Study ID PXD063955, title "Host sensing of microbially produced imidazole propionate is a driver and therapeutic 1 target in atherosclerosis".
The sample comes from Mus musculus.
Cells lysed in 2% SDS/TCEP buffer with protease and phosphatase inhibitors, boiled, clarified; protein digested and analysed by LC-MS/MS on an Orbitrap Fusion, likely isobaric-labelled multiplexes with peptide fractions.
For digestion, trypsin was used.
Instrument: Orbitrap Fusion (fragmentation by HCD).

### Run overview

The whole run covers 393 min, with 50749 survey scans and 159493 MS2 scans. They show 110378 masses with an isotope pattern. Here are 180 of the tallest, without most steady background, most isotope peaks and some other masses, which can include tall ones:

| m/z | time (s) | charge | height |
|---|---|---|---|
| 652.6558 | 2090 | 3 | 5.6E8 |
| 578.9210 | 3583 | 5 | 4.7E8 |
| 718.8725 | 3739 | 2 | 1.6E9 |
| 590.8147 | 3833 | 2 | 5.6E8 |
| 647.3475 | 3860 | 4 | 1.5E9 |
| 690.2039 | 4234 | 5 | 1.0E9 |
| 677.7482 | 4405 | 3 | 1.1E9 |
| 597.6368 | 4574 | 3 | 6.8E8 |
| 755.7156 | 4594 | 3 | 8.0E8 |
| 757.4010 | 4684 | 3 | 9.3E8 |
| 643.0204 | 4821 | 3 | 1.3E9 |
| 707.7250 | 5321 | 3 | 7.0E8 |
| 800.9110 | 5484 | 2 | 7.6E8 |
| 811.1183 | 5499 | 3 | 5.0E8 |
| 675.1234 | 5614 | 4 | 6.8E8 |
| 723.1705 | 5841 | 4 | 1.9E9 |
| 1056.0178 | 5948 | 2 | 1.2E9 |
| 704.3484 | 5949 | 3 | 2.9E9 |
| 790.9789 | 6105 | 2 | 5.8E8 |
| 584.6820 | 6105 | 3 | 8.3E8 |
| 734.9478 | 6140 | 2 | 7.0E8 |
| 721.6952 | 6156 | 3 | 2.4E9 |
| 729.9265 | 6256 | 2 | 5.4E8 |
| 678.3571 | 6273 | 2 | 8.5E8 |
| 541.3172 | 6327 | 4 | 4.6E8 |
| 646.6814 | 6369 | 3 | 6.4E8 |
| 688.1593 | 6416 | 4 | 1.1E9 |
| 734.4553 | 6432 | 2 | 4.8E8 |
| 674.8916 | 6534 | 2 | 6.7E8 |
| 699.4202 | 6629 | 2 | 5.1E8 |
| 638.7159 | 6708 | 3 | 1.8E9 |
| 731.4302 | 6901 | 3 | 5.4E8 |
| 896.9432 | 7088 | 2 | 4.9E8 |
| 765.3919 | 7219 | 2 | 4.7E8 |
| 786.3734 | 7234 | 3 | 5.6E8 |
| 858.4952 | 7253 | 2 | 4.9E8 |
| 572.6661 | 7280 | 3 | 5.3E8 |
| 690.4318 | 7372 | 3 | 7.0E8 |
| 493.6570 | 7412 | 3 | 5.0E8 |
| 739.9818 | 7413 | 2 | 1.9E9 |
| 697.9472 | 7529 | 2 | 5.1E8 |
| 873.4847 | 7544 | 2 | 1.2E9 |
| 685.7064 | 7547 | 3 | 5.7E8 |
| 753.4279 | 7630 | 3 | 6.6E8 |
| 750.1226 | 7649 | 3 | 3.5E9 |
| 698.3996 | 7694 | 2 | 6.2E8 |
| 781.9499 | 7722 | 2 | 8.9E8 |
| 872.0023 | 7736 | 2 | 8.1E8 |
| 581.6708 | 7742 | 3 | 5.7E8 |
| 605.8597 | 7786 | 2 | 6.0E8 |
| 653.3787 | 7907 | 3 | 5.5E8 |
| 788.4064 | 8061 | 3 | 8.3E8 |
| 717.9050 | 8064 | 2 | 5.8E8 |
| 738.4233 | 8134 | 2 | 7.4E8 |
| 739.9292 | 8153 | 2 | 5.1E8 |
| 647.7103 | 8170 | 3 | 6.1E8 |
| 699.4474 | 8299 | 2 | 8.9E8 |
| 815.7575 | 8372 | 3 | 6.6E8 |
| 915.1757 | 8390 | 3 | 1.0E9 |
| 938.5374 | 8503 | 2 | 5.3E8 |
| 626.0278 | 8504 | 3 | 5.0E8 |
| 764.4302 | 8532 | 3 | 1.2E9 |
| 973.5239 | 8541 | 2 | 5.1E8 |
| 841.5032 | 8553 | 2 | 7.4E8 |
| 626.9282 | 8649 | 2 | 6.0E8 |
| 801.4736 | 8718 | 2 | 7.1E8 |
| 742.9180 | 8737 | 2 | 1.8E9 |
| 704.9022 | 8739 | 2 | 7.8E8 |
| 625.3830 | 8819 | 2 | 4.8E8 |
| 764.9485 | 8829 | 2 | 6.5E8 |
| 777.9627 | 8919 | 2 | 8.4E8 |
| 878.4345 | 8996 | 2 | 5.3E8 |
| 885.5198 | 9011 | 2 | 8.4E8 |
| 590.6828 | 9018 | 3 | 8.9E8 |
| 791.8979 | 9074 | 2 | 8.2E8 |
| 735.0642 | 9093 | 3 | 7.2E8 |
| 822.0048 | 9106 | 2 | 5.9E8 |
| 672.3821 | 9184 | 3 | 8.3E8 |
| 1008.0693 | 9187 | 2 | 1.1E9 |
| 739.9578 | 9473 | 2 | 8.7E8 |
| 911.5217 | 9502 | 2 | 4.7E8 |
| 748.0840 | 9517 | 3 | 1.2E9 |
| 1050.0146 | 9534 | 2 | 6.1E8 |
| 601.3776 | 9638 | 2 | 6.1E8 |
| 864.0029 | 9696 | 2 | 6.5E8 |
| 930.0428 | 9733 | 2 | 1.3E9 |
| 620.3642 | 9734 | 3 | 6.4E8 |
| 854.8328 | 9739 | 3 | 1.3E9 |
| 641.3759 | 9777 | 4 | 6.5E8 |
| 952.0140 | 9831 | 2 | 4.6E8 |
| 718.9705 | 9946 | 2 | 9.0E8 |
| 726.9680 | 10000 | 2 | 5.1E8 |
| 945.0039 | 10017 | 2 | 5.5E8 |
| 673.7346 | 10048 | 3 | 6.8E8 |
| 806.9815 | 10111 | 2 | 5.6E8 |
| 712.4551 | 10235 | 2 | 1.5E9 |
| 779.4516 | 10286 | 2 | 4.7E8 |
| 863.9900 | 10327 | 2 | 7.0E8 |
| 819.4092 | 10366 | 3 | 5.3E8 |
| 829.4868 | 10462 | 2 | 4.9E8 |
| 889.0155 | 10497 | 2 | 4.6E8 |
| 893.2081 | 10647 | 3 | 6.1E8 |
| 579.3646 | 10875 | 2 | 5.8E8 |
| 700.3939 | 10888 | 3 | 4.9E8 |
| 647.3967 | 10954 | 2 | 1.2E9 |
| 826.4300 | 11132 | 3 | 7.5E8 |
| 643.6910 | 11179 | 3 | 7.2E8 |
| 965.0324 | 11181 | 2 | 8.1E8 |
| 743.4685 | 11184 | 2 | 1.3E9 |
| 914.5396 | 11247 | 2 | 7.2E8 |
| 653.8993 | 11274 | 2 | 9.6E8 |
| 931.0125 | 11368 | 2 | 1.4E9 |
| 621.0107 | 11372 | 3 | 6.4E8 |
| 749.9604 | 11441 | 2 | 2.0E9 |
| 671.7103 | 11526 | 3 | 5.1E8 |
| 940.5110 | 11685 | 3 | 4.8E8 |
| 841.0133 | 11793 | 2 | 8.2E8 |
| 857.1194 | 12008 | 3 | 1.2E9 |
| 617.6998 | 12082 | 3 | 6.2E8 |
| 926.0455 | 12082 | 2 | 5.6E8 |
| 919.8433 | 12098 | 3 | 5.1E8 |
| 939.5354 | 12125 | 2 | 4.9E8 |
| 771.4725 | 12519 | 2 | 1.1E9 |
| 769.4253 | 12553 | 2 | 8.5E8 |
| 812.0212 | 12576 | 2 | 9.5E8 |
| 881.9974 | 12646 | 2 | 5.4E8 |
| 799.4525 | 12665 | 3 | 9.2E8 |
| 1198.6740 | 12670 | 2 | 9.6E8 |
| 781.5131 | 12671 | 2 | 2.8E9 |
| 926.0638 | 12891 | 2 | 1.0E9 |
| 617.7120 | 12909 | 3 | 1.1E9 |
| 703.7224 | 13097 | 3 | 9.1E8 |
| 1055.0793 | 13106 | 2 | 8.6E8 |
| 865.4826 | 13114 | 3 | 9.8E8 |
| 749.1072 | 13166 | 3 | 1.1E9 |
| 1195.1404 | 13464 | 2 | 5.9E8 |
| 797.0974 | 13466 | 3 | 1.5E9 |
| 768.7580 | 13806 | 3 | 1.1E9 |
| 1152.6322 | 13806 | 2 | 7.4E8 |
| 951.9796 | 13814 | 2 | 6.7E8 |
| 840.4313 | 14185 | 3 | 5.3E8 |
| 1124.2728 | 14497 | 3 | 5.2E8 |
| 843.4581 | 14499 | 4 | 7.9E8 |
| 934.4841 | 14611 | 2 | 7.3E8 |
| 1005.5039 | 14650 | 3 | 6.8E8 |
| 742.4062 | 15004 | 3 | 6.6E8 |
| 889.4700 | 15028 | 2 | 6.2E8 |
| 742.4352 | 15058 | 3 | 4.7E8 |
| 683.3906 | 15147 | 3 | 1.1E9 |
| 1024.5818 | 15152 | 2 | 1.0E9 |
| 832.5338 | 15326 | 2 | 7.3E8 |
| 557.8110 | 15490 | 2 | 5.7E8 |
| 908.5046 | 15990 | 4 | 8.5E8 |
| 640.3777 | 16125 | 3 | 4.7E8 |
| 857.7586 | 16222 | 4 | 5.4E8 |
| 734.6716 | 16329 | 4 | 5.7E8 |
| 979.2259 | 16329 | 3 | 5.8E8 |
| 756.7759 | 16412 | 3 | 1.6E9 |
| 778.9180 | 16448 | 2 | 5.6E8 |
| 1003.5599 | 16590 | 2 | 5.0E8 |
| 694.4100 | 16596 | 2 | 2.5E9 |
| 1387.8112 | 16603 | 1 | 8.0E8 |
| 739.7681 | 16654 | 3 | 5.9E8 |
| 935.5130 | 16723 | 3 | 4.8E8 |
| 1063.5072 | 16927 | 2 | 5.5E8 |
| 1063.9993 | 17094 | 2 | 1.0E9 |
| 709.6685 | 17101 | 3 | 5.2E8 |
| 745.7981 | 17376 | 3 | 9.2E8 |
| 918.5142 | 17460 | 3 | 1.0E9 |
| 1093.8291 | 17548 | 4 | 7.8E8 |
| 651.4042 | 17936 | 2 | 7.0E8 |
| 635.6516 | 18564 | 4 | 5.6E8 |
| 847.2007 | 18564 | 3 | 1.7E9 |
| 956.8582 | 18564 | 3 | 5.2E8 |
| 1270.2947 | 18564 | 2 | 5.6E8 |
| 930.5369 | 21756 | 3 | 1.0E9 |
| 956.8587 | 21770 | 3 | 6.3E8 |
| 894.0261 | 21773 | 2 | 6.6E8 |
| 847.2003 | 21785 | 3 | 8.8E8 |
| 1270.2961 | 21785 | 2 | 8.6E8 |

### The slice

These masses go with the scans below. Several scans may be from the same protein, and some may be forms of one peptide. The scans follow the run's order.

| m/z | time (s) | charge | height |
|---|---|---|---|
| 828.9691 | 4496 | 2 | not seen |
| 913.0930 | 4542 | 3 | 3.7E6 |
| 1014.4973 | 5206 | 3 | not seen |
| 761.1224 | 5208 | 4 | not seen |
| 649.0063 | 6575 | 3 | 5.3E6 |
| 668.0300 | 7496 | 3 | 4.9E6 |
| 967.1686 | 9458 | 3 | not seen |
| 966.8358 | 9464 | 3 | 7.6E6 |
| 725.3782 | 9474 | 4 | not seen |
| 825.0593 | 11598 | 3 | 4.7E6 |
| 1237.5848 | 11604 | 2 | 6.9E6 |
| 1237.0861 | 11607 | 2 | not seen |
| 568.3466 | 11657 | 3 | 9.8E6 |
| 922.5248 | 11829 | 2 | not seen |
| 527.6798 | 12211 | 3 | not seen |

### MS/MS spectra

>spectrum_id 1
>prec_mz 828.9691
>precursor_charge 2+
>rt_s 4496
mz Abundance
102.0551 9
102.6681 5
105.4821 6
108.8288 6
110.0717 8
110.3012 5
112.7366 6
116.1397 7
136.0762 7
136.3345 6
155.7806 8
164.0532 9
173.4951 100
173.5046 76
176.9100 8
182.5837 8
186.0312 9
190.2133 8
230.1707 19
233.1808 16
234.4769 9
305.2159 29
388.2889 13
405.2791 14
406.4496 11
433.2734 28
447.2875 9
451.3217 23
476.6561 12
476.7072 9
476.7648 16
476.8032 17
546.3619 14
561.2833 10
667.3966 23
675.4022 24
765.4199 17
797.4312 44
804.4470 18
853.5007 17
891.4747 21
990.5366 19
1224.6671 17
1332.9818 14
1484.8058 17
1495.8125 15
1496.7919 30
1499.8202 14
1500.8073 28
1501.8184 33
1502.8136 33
Best hit: (tmtpro)-QLEESVSEK(tmtpro)
Probability: 0.99
Protein: Chromosome-associated kinesin KIF4 (Kif4, P33174)
Fragment ions: {"Imm-E": 102.0551, "intact tag": 305.2159, "a1": 405.2791, "b1": 433.2734, "y1": 451.3217, "b2": 546.3619, "y3": 667.3966, "b3": 675.4022, "b4": 804.4470, "y5": 853.5007, "b5": 891.4747, "b6": 990.5366, "y8": 1224.6671}

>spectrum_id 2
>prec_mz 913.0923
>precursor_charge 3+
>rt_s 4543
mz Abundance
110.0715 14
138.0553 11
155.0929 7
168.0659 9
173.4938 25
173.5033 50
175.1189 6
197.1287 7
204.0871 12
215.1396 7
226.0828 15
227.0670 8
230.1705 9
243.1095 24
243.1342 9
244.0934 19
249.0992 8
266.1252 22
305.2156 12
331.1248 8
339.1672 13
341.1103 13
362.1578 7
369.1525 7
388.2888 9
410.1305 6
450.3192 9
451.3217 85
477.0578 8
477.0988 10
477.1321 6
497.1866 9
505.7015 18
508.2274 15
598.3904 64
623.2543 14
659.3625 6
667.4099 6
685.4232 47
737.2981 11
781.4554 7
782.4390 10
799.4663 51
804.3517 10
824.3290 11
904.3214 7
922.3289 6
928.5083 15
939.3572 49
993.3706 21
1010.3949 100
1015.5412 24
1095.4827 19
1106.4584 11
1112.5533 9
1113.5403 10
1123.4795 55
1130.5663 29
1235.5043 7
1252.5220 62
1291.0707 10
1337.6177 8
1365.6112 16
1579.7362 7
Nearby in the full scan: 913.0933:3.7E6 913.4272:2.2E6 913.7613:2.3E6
Best hit: HQNQDNSDAIELNQDSENSFK(tmtpro)
Probability: 0.99
Protein: Chromosome-associated kinesin KIF4 (Kif4, P33174)
Fragment ions: {"Imm-H": 110.0715, "internal-IE-CO": 215.1396, "internal-QN": 243.1095, "internal-IE": 243.1342, "internal-QD": 244.0934, "b2-NH3": 249.0992, "b2": 266.1252, "intact tag": 305.2156, "internal-QDS": 331.1248, "b3-H2O": 362.1578, "b6++": 369.1525, "y1": 451.3217, "b9-NH3++": 497.1866, "b9++": 505.7015, "b4": 508.2274, "y2": 598.3904, "b5": 623.2543, "y3-H2O": 667.4099, "y3": 685.4232, "b6": 737.2981, "y4-H2O": 781.4554, "y4-NH3": 782.4390, "y4": 799.4663, "b14++": 804.3517, "b7": 824.3290, "b8-NH3": 922.3289, "y5": 928.5083, "b8": 939.3572, "b9-NH3": 993.3706, "b9": 1010.3949, "y6": 1015.5412, "a10": 1095.4827, "b10-NH3": 1106.4584, "y7-H2O": 1112.5533, "y7-NH3": 1113.5403, "b10": 1123.4795, "y7": 1130.5663, "b11-NH3": 1235.5043, "b11": 1252.5220, "a12": 1337.6177, "b12": 1365.6112}

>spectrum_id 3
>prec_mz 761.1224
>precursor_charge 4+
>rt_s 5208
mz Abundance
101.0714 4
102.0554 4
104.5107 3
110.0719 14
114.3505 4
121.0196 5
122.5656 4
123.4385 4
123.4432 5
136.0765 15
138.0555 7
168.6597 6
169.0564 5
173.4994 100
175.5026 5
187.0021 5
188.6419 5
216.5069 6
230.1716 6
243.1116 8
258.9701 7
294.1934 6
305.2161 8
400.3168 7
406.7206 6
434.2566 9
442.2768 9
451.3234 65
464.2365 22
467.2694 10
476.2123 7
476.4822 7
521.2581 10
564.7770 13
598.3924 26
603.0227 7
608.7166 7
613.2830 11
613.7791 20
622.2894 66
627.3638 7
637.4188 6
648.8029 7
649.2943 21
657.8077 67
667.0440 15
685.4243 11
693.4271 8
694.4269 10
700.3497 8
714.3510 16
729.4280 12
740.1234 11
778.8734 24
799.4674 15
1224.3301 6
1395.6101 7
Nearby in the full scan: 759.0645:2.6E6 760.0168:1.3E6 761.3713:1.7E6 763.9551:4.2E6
Against scan 2, this peptide measures about 304.21 Da heavier. Recurring here: that scan's y1, y2, y3 and y4. Moved by the same mass, divided by the ion's charge: that scan's b6++ to 521.2581, b9++ to 657.8077.
Best hit: (tmtpro)-HQNQDNSDAIELNQDSENSFK(tmtpro)
Probability: 0.99
Protein: Chromosome-associated kinesin KIF4 (Kif4, P33174)
Fragment ions: {"Imm-Q": 101.0714, "Imm-E": 102.0554, "Imm-H": 110.0719, "internal-QN": 243.1116, "intact tag": 305.2161, "b4++": 406.7206, "b1": 442.2768, "y1": 451.3234, "b5++": 464.2365, "b6++": 521.2581, "b7++": 564.7770, "y2": 598.3924, "b8-H2O++": 613.2830, "b8-NH3++": 613.7791, "b8++": 622.2894, "b9-H2O++": 648.8029, "b9-NH3++": 649.2943, "b9++": 657.8077, "y3": 685.4243, "b10++": 714.3510, "b11++": 778.8734, "y4": 799.4674}

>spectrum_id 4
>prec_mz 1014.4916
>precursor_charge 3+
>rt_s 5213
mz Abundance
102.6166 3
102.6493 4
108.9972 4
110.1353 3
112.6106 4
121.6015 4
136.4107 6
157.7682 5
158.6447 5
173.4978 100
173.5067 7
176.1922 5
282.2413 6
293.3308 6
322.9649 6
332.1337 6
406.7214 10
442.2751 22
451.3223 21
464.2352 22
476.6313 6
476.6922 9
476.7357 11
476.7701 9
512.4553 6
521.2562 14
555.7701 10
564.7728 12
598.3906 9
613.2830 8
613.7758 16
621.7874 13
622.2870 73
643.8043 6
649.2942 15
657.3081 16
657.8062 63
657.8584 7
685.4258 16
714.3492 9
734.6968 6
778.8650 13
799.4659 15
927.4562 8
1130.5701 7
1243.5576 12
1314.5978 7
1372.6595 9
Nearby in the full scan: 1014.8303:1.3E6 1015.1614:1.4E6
The same neutral mass as scan 3, at another charge and at about the same time. Shared peaks include scan 3's b8++, b9++, b10++, b11++, y1, y2, y3 and y4.
Best hit: (tmtpro)-HQNQDNSDAIELNQDSENSFK(tmtpro)
Probability: 0.99
Protein: Chromosome-associated kinesin KIF4 (Kif4, P33174)
Fragment ions: {"b4++": 406.7214, "b1": 442.2751, "y1": 451.3223, "b5++": 464.2352, "b6++": 521.2562, "b7-H2O++": 555.7701, "b7++": 564.7728, "y2": 598.3906, "b8-H2O++": 613.2830, "b8-NH3++": 613.7758, "b8++": 622.2870, "b9-NH3++": 649.2942, "b9++": 657.8062, "y3": 685.4258, "b10++": 714.3492, "b11++": 778.8650, "y4": 799.4659, "b5": 927.4562, "y7": 1130.5701, "b8": 1243.5576, "b9": 1314.5978, "y9": 1372.6595}

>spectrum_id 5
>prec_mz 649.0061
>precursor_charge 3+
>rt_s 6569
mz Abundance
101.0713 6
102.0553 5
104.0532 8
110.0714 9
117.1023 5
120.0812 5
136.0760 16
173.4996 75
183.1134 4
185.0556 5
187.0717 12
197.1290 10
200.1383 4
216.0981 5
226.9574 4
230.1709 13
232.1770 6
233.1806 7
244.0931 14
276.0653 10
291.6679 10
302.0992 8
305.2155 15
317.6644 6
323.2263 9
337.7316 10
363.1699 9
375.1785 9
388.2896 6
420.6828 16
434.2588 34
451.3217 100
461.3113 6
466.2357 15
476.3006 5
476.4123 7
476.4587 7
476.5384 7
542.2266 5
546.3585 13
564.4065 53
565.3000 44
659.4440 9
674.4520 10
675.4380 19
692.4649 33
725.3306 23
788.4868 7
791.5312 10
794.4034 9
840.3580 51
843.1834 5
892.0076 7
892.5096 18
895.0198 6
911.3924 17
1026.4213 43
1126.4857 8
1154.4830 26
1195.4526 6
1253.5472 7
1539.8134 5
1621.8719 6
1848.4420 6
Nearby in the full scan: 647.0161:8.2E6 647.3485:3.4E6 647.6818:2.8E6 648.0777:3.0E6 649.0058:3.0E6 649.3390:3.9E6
Best hit: (tmtpro)-EMC(cam)DADQVQLK(tmtpro)
Probability: 0.99
Protein: Chromosome-associated kinesin KIF4 (Kif4, P33174)
Fragment ions: {"Imm-Q": 101.0713, "Imm-E": 102.0553, "Imm-M": 104.0532, "internal-DA": 187.0717, "internal-DQ-CO": 216.0981, "internal-DQ": 244.0931, "internal-C(cam)D": 276.0653, "internal-DAD": 302.0992, "intact tag": 305.2155, "b1": 434.2588, "y1": 451.3217, "y2": 564.4065, "b2": 565.3000, "y3-H2O": 674.4520, "y3-NH3": 675.4380, "y3": 692.4649, "b3": 725.3306, "y4": 791.5312, "b4": 840.3580, "b5": 911.3924, "b6": 1026.4213, "a7": 1126.4857, "b7": 1154.4830, "b8": 1253.5472}

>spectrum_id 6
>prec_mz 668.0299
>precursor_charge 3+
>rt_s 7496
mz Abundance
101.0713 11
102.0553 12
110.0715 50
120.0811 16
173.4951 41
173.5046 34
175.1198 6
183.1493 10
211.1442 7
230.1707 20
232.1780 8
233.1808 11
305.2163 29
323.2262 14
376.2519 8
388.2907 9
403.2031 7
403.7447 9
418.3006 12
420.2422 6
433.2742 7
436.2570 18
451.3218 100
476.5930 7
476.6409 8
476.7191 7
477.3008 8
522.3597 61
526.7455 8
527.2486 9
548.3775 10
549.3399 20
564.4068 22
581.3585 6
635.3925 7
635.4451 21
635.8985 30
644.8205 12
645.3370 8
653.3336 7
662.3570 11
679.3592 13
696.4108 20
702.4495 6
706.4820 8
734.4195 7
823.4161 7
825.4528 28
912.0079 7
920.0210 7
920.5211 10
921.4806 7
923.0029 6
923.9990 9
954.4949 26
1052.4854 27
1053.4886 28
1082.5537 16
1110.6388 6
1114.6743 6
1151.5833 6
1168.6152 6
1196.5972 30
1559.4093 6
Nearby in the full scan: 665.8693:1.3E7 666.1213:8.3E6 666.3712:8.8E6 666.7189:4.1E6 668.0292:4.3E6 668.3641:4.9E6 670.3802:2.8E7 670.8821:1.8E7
Best hit: (tmtpro)-MLFEEQNHFAK(tmtpro)
Probability: 0.99
Protein: Chromosome-associated kinesin KIF4 (Kif4, P33174)
Fragment ions: {"Imm-Q": 101.0713, "Imm-E": 102.0553, "Imm-H": 110.0715, "Imm-F": 120.0811, "intact tag": 305.2163, "y4++": 403.7447, "b1": 436.2570, "y1": 451.3218, "y2": 522.3597, "b2": 549.3399, "parent-NH3+++": 662.3570, "b3": 696.4108, "b4": 825.4528, "y5": 920.5211, "b5": 954.4949, "b6": 1082.5537, "b7": 1196.5972}

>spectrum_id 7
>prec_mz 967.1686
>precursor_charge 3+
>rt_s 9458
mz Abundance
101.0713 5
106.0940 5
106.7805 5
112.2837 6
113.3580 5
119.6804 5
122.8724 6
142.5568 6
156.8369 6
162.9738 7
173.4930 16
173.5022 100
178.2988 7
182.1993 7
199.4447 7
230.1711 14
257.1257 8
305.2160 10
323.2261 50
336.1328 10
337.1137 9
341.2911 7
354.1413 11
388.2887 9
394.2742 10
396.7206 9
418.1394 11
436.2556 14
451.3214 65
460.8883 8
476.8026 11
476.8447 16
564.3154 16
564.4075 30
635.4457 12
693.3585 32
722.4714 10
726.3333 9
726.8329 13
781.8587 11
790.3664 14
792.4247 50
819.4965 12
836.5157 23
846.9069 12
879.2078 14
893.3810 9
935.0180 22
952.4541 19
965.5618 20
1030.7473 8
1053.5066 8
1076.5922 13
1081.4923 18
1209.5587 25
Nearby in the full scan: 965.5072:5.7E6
Best hit: (tmtpro)-MQEVC(cam)EQNQQLLQENSAIK(tmtpro) selected as M+1
Probability: 0.98
Protein: Chromosome-associated kinesin KIF4 (Kif4, P33174)
Fragment ions: {"Imm-Q": 101.0713, "internal-QQ": 257.1257, "intact tag": 305.2160, "internal-C(cam)EQ": 418.1394, "b1": 436.2556, "y1": 451.3214, "b2": 564.3154, "y2": 564.4075, "y3": 635.4457, "b3": 693.3585, "y4": 722.4714, "b4": 792.4247, "y5-NH3": 819.4965, "y5": 836.5157, "b5": 952.4541, "y6": 965.5618, "a6": 1053.5066, "y7-NH3": 1076.5922, "b6": 1081.4923, "b7": 1209.5587}

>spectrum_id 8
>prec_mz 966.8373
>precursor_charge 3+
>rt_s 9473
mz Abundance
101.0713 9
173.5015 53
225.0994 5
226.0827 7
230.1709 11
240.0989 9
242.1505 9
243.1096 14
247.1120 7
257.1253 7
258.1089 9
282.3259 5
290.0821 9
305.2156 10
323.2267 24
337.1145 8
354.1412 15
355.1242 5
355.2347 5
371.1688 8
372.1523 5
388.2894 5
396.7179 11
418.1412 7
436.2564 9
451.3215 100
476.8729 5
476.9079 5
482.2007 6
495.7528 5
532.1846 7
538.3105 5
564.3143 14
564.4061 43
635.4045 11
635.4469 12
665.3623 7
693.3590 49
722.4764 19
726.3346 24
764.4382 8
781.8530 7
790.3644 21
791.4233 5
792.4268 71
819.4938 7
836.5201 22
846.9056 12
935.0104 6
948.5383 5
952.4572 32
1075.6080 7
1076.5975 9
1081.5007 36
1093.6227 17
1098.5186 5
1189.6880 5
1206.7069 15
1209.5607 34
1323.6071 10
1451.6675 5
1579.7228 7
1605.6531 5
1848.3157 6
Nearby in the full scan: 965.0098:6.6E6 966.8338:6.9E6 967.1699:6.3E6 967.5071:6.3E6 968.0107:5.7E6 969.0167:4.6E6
Best hit: (tmtpro)-MQEVC(cam)EQNQQLLQENSAIK(tmtpro)
Probability: 0.99
Protein: Chromosome-associated kinesin KIF4 (Kif4, P33174)
Fragment ions: {"Imm-Q": 101.0713, "internal-QE-H2O": 240.0989, "internal-QL": 242.1505, "internal-QN": 243.1096, "internal-QQ": 257.1253, "internal-QE": 258.1089, "internal-C(cam)E": 290.0821, "intact tag": 305.2156, "internal-EQN-H2O": 354.1412, "internal-QLL": 355.2347, "internal-QNQ": 371.1688, "internal-EQN": 372.1523, "internal-C(cam)EQ": 418.1412, "b1": 436.2564, "y1": 451.3215, "internal-C(cam)EQN": 532.1846, "y7-H2O++": 538.3105, "b2": 564.3143, "y2": 564.4061, "y3": 635.4469, "a3": 665.3623, "b3": 693.3590, "y4": 722.4764, "a4": 764.4382, "b4": 792.4268, "y5-NH3": 819.4938, "y5": 836.5201, "y6-NH3": 948.5383, "b5": 952.4572, "y7-H2O": 1075.6080, "y7-NH3": 1076.5975, "b6": 1081.5007, "y7": 1093.6227, "y8-NH3": 1189.6880, "y8": 1206.7069, "b7": 1209.5607, "b8": 1323.6071, "b9": 1451.6675, "b10": 1579.7228}

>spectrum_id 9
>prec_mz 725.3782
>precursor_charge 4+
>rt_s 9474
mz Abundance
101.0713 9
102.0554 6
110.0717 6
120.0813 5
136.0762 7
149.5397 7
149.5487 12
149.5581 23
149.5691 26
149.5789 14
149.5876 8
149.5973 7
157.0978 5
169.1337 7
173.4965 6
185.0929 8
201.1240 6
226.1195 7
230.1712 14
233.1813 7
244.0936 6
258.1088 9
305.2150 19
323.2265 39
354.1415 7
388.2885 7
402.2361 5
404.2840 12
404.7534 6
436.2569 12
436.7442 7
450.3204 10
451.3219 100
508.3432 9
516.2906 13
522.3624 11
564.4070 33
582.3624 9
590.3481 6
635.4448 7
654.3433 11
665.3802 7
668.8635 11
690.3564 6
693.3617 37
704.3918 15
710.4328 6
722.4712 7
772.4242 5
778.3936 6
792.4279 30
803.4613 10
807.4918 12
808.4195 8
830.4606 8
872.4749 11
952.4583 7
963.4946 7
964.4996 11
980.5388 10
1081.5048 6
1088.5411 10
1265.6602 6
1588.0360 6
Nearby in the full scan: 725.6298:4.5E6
Same neutral mass as scan 8, at another charge and at about the same time. The peaks in common include that scan's b3, b4, b5, b6, y1, y2, y3 and y4.
Best hit: (tmtpro)-MQEVC(cam)EQNQQLLQENSAIK(tmtpro)
Probability: 0.99
Protein: Chromosome-associated kinesin KIF4 (Kif4, P33174)
Fragment ions: {"Imm-Q": 101.0713, "Imm-E": 102.0554, "intact tag": 305.2150, "b1": 436.2569, "y1": 451.3219, "y2": 564.4070, "y3": 635.4448, "b3": 693.3617, "y4": 722.4712, "b4": 792.4279, "b5": 952.4583, "b6": 1081.5048}

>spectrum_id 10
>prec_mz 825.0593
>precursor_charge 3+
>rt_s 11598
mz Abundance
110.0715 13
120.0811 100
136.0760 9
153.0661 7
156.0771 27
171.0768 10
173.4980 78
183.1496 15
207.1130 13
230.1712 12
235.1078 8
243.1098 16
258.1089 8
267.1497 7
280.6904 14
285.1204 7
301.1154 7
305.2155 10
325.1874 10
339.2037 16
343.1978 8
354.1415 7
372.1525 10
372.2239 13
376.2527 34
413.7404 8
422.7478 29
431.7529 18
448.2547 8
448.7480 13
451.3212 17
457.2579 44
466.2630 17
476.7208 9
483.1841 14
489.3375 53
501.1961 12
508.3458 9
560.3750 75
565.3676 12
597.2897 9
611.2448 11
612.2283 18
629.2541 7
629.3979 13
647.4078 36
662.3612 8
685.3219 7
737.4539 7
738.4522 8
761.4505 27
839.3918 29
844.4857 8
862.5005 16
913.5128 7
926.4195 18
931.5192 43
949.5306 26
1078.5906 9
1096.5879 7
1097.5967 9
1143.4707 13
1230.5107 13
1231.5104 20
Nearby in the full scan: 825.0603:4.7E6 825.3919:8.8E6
Best hit: (tmtpro)-ALASNTSFFSGC(cam)SPIQEESH
Probability: 0.99
Protein: Chromosome-associated kinesin KIF4 (Kif4, P33174)
Fragment ions: {"Imm-H": 110.0715, "Imm-F": 120.0811, "y1": 156.0771, "internal-SF-CO": 207.1130, "internal-SF": 235.1078, "y2": 243.1098, "internal-QE": 258.1089, "intact tag": 305.2155, "internal-PIQ": 339.2037, "y3-H2O": 354.1415, "y3": 372.1525, "b1": 376.2527, "y4-H2O": 483.1841, "b2": 489.3375, "y4": 501.1961, "b3": 560.3750, "internal-PIQEE": 597.2897, "y5-H2O": 611.2448, "y5-NH3": 612.2283, "y5": 629.2541, "b4-H2O": 629.3979, "b4": 647.4078, "b5": 761.4505, "y7": 839.3918, "b6-H2O": 844.4857, "b6": 862.5005, "y8": 926.4195, "b7-H2O": 931.5192, "b7": 949.5306, "b8-H2O": 1078.5906, "y10": 1143.4707, "y11": 1230.5107}

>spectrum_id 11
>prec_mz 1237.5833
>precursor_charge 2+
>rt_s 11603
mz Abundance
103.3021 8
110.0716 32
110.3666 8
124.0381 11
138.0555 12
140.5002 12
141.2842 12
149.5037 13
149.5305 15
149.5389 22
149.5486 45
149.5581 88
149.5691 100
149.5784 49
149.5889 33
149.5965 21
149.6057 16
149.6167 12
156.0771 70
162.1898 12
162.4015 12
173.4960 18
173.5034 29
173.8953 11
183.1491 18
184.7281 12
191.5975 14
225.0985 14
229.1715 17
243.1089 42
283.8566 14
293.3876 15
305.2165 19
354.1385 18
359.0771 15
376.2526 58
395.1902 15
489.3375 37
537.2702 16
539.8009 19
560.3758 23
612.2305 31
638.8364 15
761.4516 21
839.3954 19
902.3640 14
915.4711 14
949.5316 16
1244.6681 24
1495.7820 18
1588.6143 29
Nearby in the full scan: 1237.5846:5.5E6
Best hit: (tmtpro)-ALASNTSFFSGC(cam)SPIQEESH selected as M+1
Probability: 0.90
Protein: Chromosome-associated kinesin KIF4 (Kif4, P33174)
Fragment ions: {"Imm-H": 110.0716, "y1": 156.0771, "y2-H2O": 225.0985, "y2": 243.1089, "intact tag": 305.2165, "y3-H2O": 354.1385, "b1": 376.2526, "b2": 489.3375, "b3": 560.3758, "y5-NH3": 612.2305, "b5": 761.4516, "y7": 839.3954, "b7": 949.5316}

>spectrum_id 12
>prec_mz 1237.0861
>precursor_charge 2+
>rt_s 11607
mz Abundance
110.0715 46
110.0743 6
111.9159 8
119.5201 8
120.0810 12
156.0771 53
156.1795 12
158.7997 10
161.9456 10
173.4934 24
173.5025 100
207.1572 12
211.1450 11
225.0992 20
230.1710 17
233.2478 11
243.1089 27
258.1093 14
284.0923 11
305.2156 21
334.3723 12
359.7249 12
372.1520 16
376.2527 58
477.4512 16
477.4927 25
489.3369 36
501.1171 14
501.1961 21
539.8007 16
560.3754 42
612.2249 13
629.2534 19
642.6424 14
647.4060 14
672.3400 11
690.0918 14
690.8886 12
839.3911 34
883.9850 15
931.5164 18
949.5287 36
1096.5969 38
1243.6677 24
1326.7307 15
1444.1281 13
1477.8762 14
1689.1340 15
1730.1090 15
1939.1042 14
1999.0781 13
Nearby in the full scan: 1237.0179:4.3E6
Same neutral mass as scan 10, at another charge and at about the same time. The peaks in common include scan 10's b4, b7, y1, y2, y3, y4, y5 and y7.
Best hit: (tmtpro)-ALASNTSFFSGC(cam)SPIQEESH
Probability: 0.99
Protein: Chromosome-associated kinesin KIF4 (Kif4, P33174)
Fragment ions: {"Imm-H": 110.0715, "Imm-F": 120.0810, "y1": 156.0771, "internal-PI": 211.1450, "y2-H2O": 225.0992, "y2": 243.1089, "internal-QE": 258.1093, "intact tag": 305.2156, "y3": 372.1520, "b1": 376.2527, "b2": 489.3369, "y4": 501.1961, "b3": 560.3754, "y5-NH3": 612.2249, "y5": 629.2534, "b4": 647.4060, "y7": 839.3911, "b7-H2O": 931.5164, "b7": 949.5287, "b8": 1096.5969, "b9": 1243.6677}

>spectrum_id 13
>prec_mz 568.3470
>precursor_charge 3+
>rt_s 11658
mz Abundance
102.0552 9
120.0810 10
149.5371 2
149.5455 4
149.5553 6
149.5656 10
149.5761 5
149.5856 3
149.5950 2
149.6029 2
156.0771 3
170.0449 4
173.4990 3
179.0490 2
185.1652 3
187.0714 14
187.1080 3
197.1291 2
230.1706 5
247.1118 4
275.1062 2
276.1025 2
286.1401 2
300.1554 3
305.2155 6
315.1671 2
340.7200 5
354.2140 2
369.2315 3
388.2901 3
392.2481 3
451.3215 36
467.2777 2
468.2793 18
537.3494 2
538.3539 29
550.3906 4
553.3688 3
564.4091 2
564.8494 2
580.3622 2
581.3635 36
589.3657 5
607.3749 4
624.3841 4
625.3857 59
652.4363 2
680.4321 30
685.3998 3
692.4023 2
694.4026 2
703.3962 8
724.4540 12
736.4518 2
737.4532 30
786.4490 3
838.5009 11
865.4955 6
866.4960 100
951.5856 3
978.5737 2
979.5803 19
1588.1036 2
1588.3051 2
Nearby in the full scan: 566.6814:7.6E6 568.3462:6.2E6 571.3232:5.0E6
Best hit: (tmtpro)-YLVGELVSSK(tmtpro)
Probability: 0.99
Protein: Chromosome-associated kinesin KIF4 (Kif4, P33174)
Fragment ions: {"Imm-E": 102.0552, "internal-GE": 187.0714, "internal-VS": 187.1080, "internal-VGE": 286.1401, "internal-GEL": 300.1554, "intact tag": 305.2155, "y4-NH3++": 354.2140, "y1": 451.3215, "b1": 468.2793, "y2": 538.3539, "a2": 553.3688, "b2": 581.3635, "y3-H2O": 607.3749, "y3": 625.3857, "a3": 652.4363, "b3": 680.4321, "y4": 724.4540, "b4": 737.4532, "a5": 838.5009, "b5": 866.4960, "a6": 951.5856, "b6": 979.5803}

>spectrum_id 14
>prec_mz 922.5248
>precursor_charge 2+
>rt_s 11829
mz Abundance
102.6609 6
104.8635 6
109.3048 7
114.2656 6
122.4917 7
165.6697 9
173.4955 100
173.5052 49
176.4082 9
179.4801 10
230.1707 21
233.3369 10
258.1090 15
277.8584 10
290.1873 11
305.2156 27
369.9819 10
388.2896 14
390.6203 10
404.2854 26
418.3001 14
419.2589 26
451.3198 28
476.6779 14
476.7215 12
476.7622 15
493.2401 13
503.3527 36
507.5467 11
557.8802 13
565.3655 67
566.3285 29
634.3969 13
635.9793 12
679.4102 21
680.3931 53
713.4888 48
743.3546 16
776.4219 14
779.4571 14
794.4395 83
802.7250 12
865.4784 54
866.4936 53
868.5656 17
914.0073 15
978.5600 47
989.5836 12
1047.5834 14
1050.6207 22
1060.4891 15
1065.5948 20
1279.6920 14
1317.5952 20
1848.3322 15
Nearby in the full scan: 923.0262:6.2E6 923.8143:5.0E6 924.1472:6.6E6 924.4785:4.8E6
Best hit: (tmtpro)-FLVGQESVDNK(tmtpro)
Probability: 0.50
Also possible: (tmtpro)-FLVGQEVSDNK(tmtpro) (0.20)
These differ by one swap of neighbours.
Fragment ions for the leading candidate: {"intact tag": 305.2156, "y1": 451.3198, "b2": 565.3655, "y3": 680.3931, "y4": 779.4571, "y5": 866.4936, "parent-NH3++": 914.0073, "b6": 978.5600, "b7-H2O": 1047.5834, "b7": 1065.5948, "b9": 1279.6920}

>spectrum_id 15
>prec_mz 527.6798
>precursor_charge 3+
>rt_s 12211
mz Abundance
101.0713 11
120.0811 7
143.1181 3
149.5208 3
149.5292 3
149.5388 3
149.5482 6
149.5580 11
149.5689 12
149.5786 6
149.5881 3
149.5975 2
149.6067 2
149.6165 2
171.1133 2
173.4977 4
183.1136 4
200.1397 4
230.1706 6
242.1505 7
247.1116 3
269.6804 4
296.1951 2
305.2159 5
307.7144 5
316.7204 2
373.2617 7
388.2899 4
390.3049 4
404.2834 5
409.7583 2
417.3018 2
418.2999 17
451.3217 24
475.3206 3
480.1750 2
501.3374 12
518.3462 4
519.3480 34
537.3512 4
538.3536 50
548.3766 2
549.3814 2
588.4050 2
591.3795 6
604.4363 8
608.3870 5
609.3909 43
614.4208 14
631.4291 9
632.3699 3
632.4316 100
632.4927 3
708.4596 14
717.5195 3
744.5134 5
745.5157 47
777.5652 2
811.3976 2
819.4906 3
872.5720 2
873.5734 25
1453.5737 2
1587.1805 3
Best hit: (tmtpro)-LTLLQVASK(tmtpro)
Probability: 0.99
Protein: Chromosome-associated kinesin KIF4 (Kif4, P33174)
Fragment ions: {"Imm-Q": 101.0713, "internal-VA-CO": 143.1181, "internal-VA": 171.1133, "internal-LQ": 242.1505, "y2++": 269.6804, "y3-H2O++": 296.1951, "intact tag": 305.2159, "a1": 390.3049, "y5-H2O++": 409.7583, "b1": 418.2999, "y1": 451.3217, "b2-H2O": 501.3374, "b2": 519.3480, "y2": 538.3536, "y3-H2O": 591.3795, "a3": 604.4363, "y3": 609.3909, "b3-H2O": 614.4208, "b3": 632.4316, "y4": 708.4596, "a4": 717.5195, "b4": 745.5157, "y5-NH3": 819.4906, "b5": 873.5734}

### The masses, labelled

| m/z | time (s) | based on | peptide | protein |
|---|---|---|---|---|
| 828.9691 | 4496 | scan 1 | (tmtpro)-QLEESVSEK(tmtpro) | Kif4 |
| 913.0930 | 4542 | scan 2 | HQNQDNSDAIELNQDSENSFK(tmtpro) | Kif4 |
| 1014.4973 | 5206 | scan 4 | (tmtpro)-HQNQDNSDAIELNQDSENSFK(tmtpro) | Kif4 |
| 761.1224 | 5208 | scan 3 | (tmtpro)-HQNQDNSDAIELNQDSENSFK(tmtpro) | Kif4 |
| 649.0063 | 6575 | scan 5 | (tmtpro)-EMC(cam)DADQVQLK(tmtpro) | Kif4 |
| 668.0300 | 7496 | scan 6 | (tmtpro)-MLFEEQNHFAK(tmtpro) | Kif4 |
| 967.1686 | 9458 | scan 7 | (tmtpro)-MQEVC(cam)EQNQQLLQENSAIK(tmtpro) selected as M+1 | Kif4 |
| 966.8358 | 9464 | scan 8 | (tmtpro)-MQEVC(cam)EQNQQLLQENSAIK(tmtpro) | Kif4 |
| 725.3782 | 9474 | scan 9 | (tmtpro)-MQEVC(cam)EQNQQLLQENSAIK(tmtpro) | Kif4 |
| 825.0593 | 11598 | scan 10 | (tmtpro)-ALASNTSFFSGC(cam)SPIQEESH | Kif4 |
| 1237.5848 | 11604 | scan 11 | (tmtpro)-ALASNTSFFSGC(cam)SPIQEESH selected as M+1 | Kif4 |
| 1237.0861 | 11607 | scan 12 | (tmtpro)-ALASNTSFFSGC(cam)SPIQEESH | Kif4 |
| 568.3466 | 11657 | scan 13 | (tmtpro)-YLVGELVSSK(tmtpro) | Kif4 |
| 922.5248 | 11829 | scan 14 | (tmtpro)-FLVGQESVDNK(tmtpro) (uncertain) | - |
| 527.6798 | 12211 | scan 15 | (tmtpro)-LTLLQVASK(tmtpro) | Kif4 |

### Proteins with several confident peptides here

- Scans 1, 2, 3, 4, 5, 6, 7, 8, 9, 10, 11, 12, 13 and 15: 8 peptides of Chromosome-associated kinesin KIF4 (Kif4, P33174). These scans cover residues 870-879, 902-912, 948-956, 974-992, 995-1003, 1121-1141, 1169-1179 and 1212-1231 of its 1231 residues.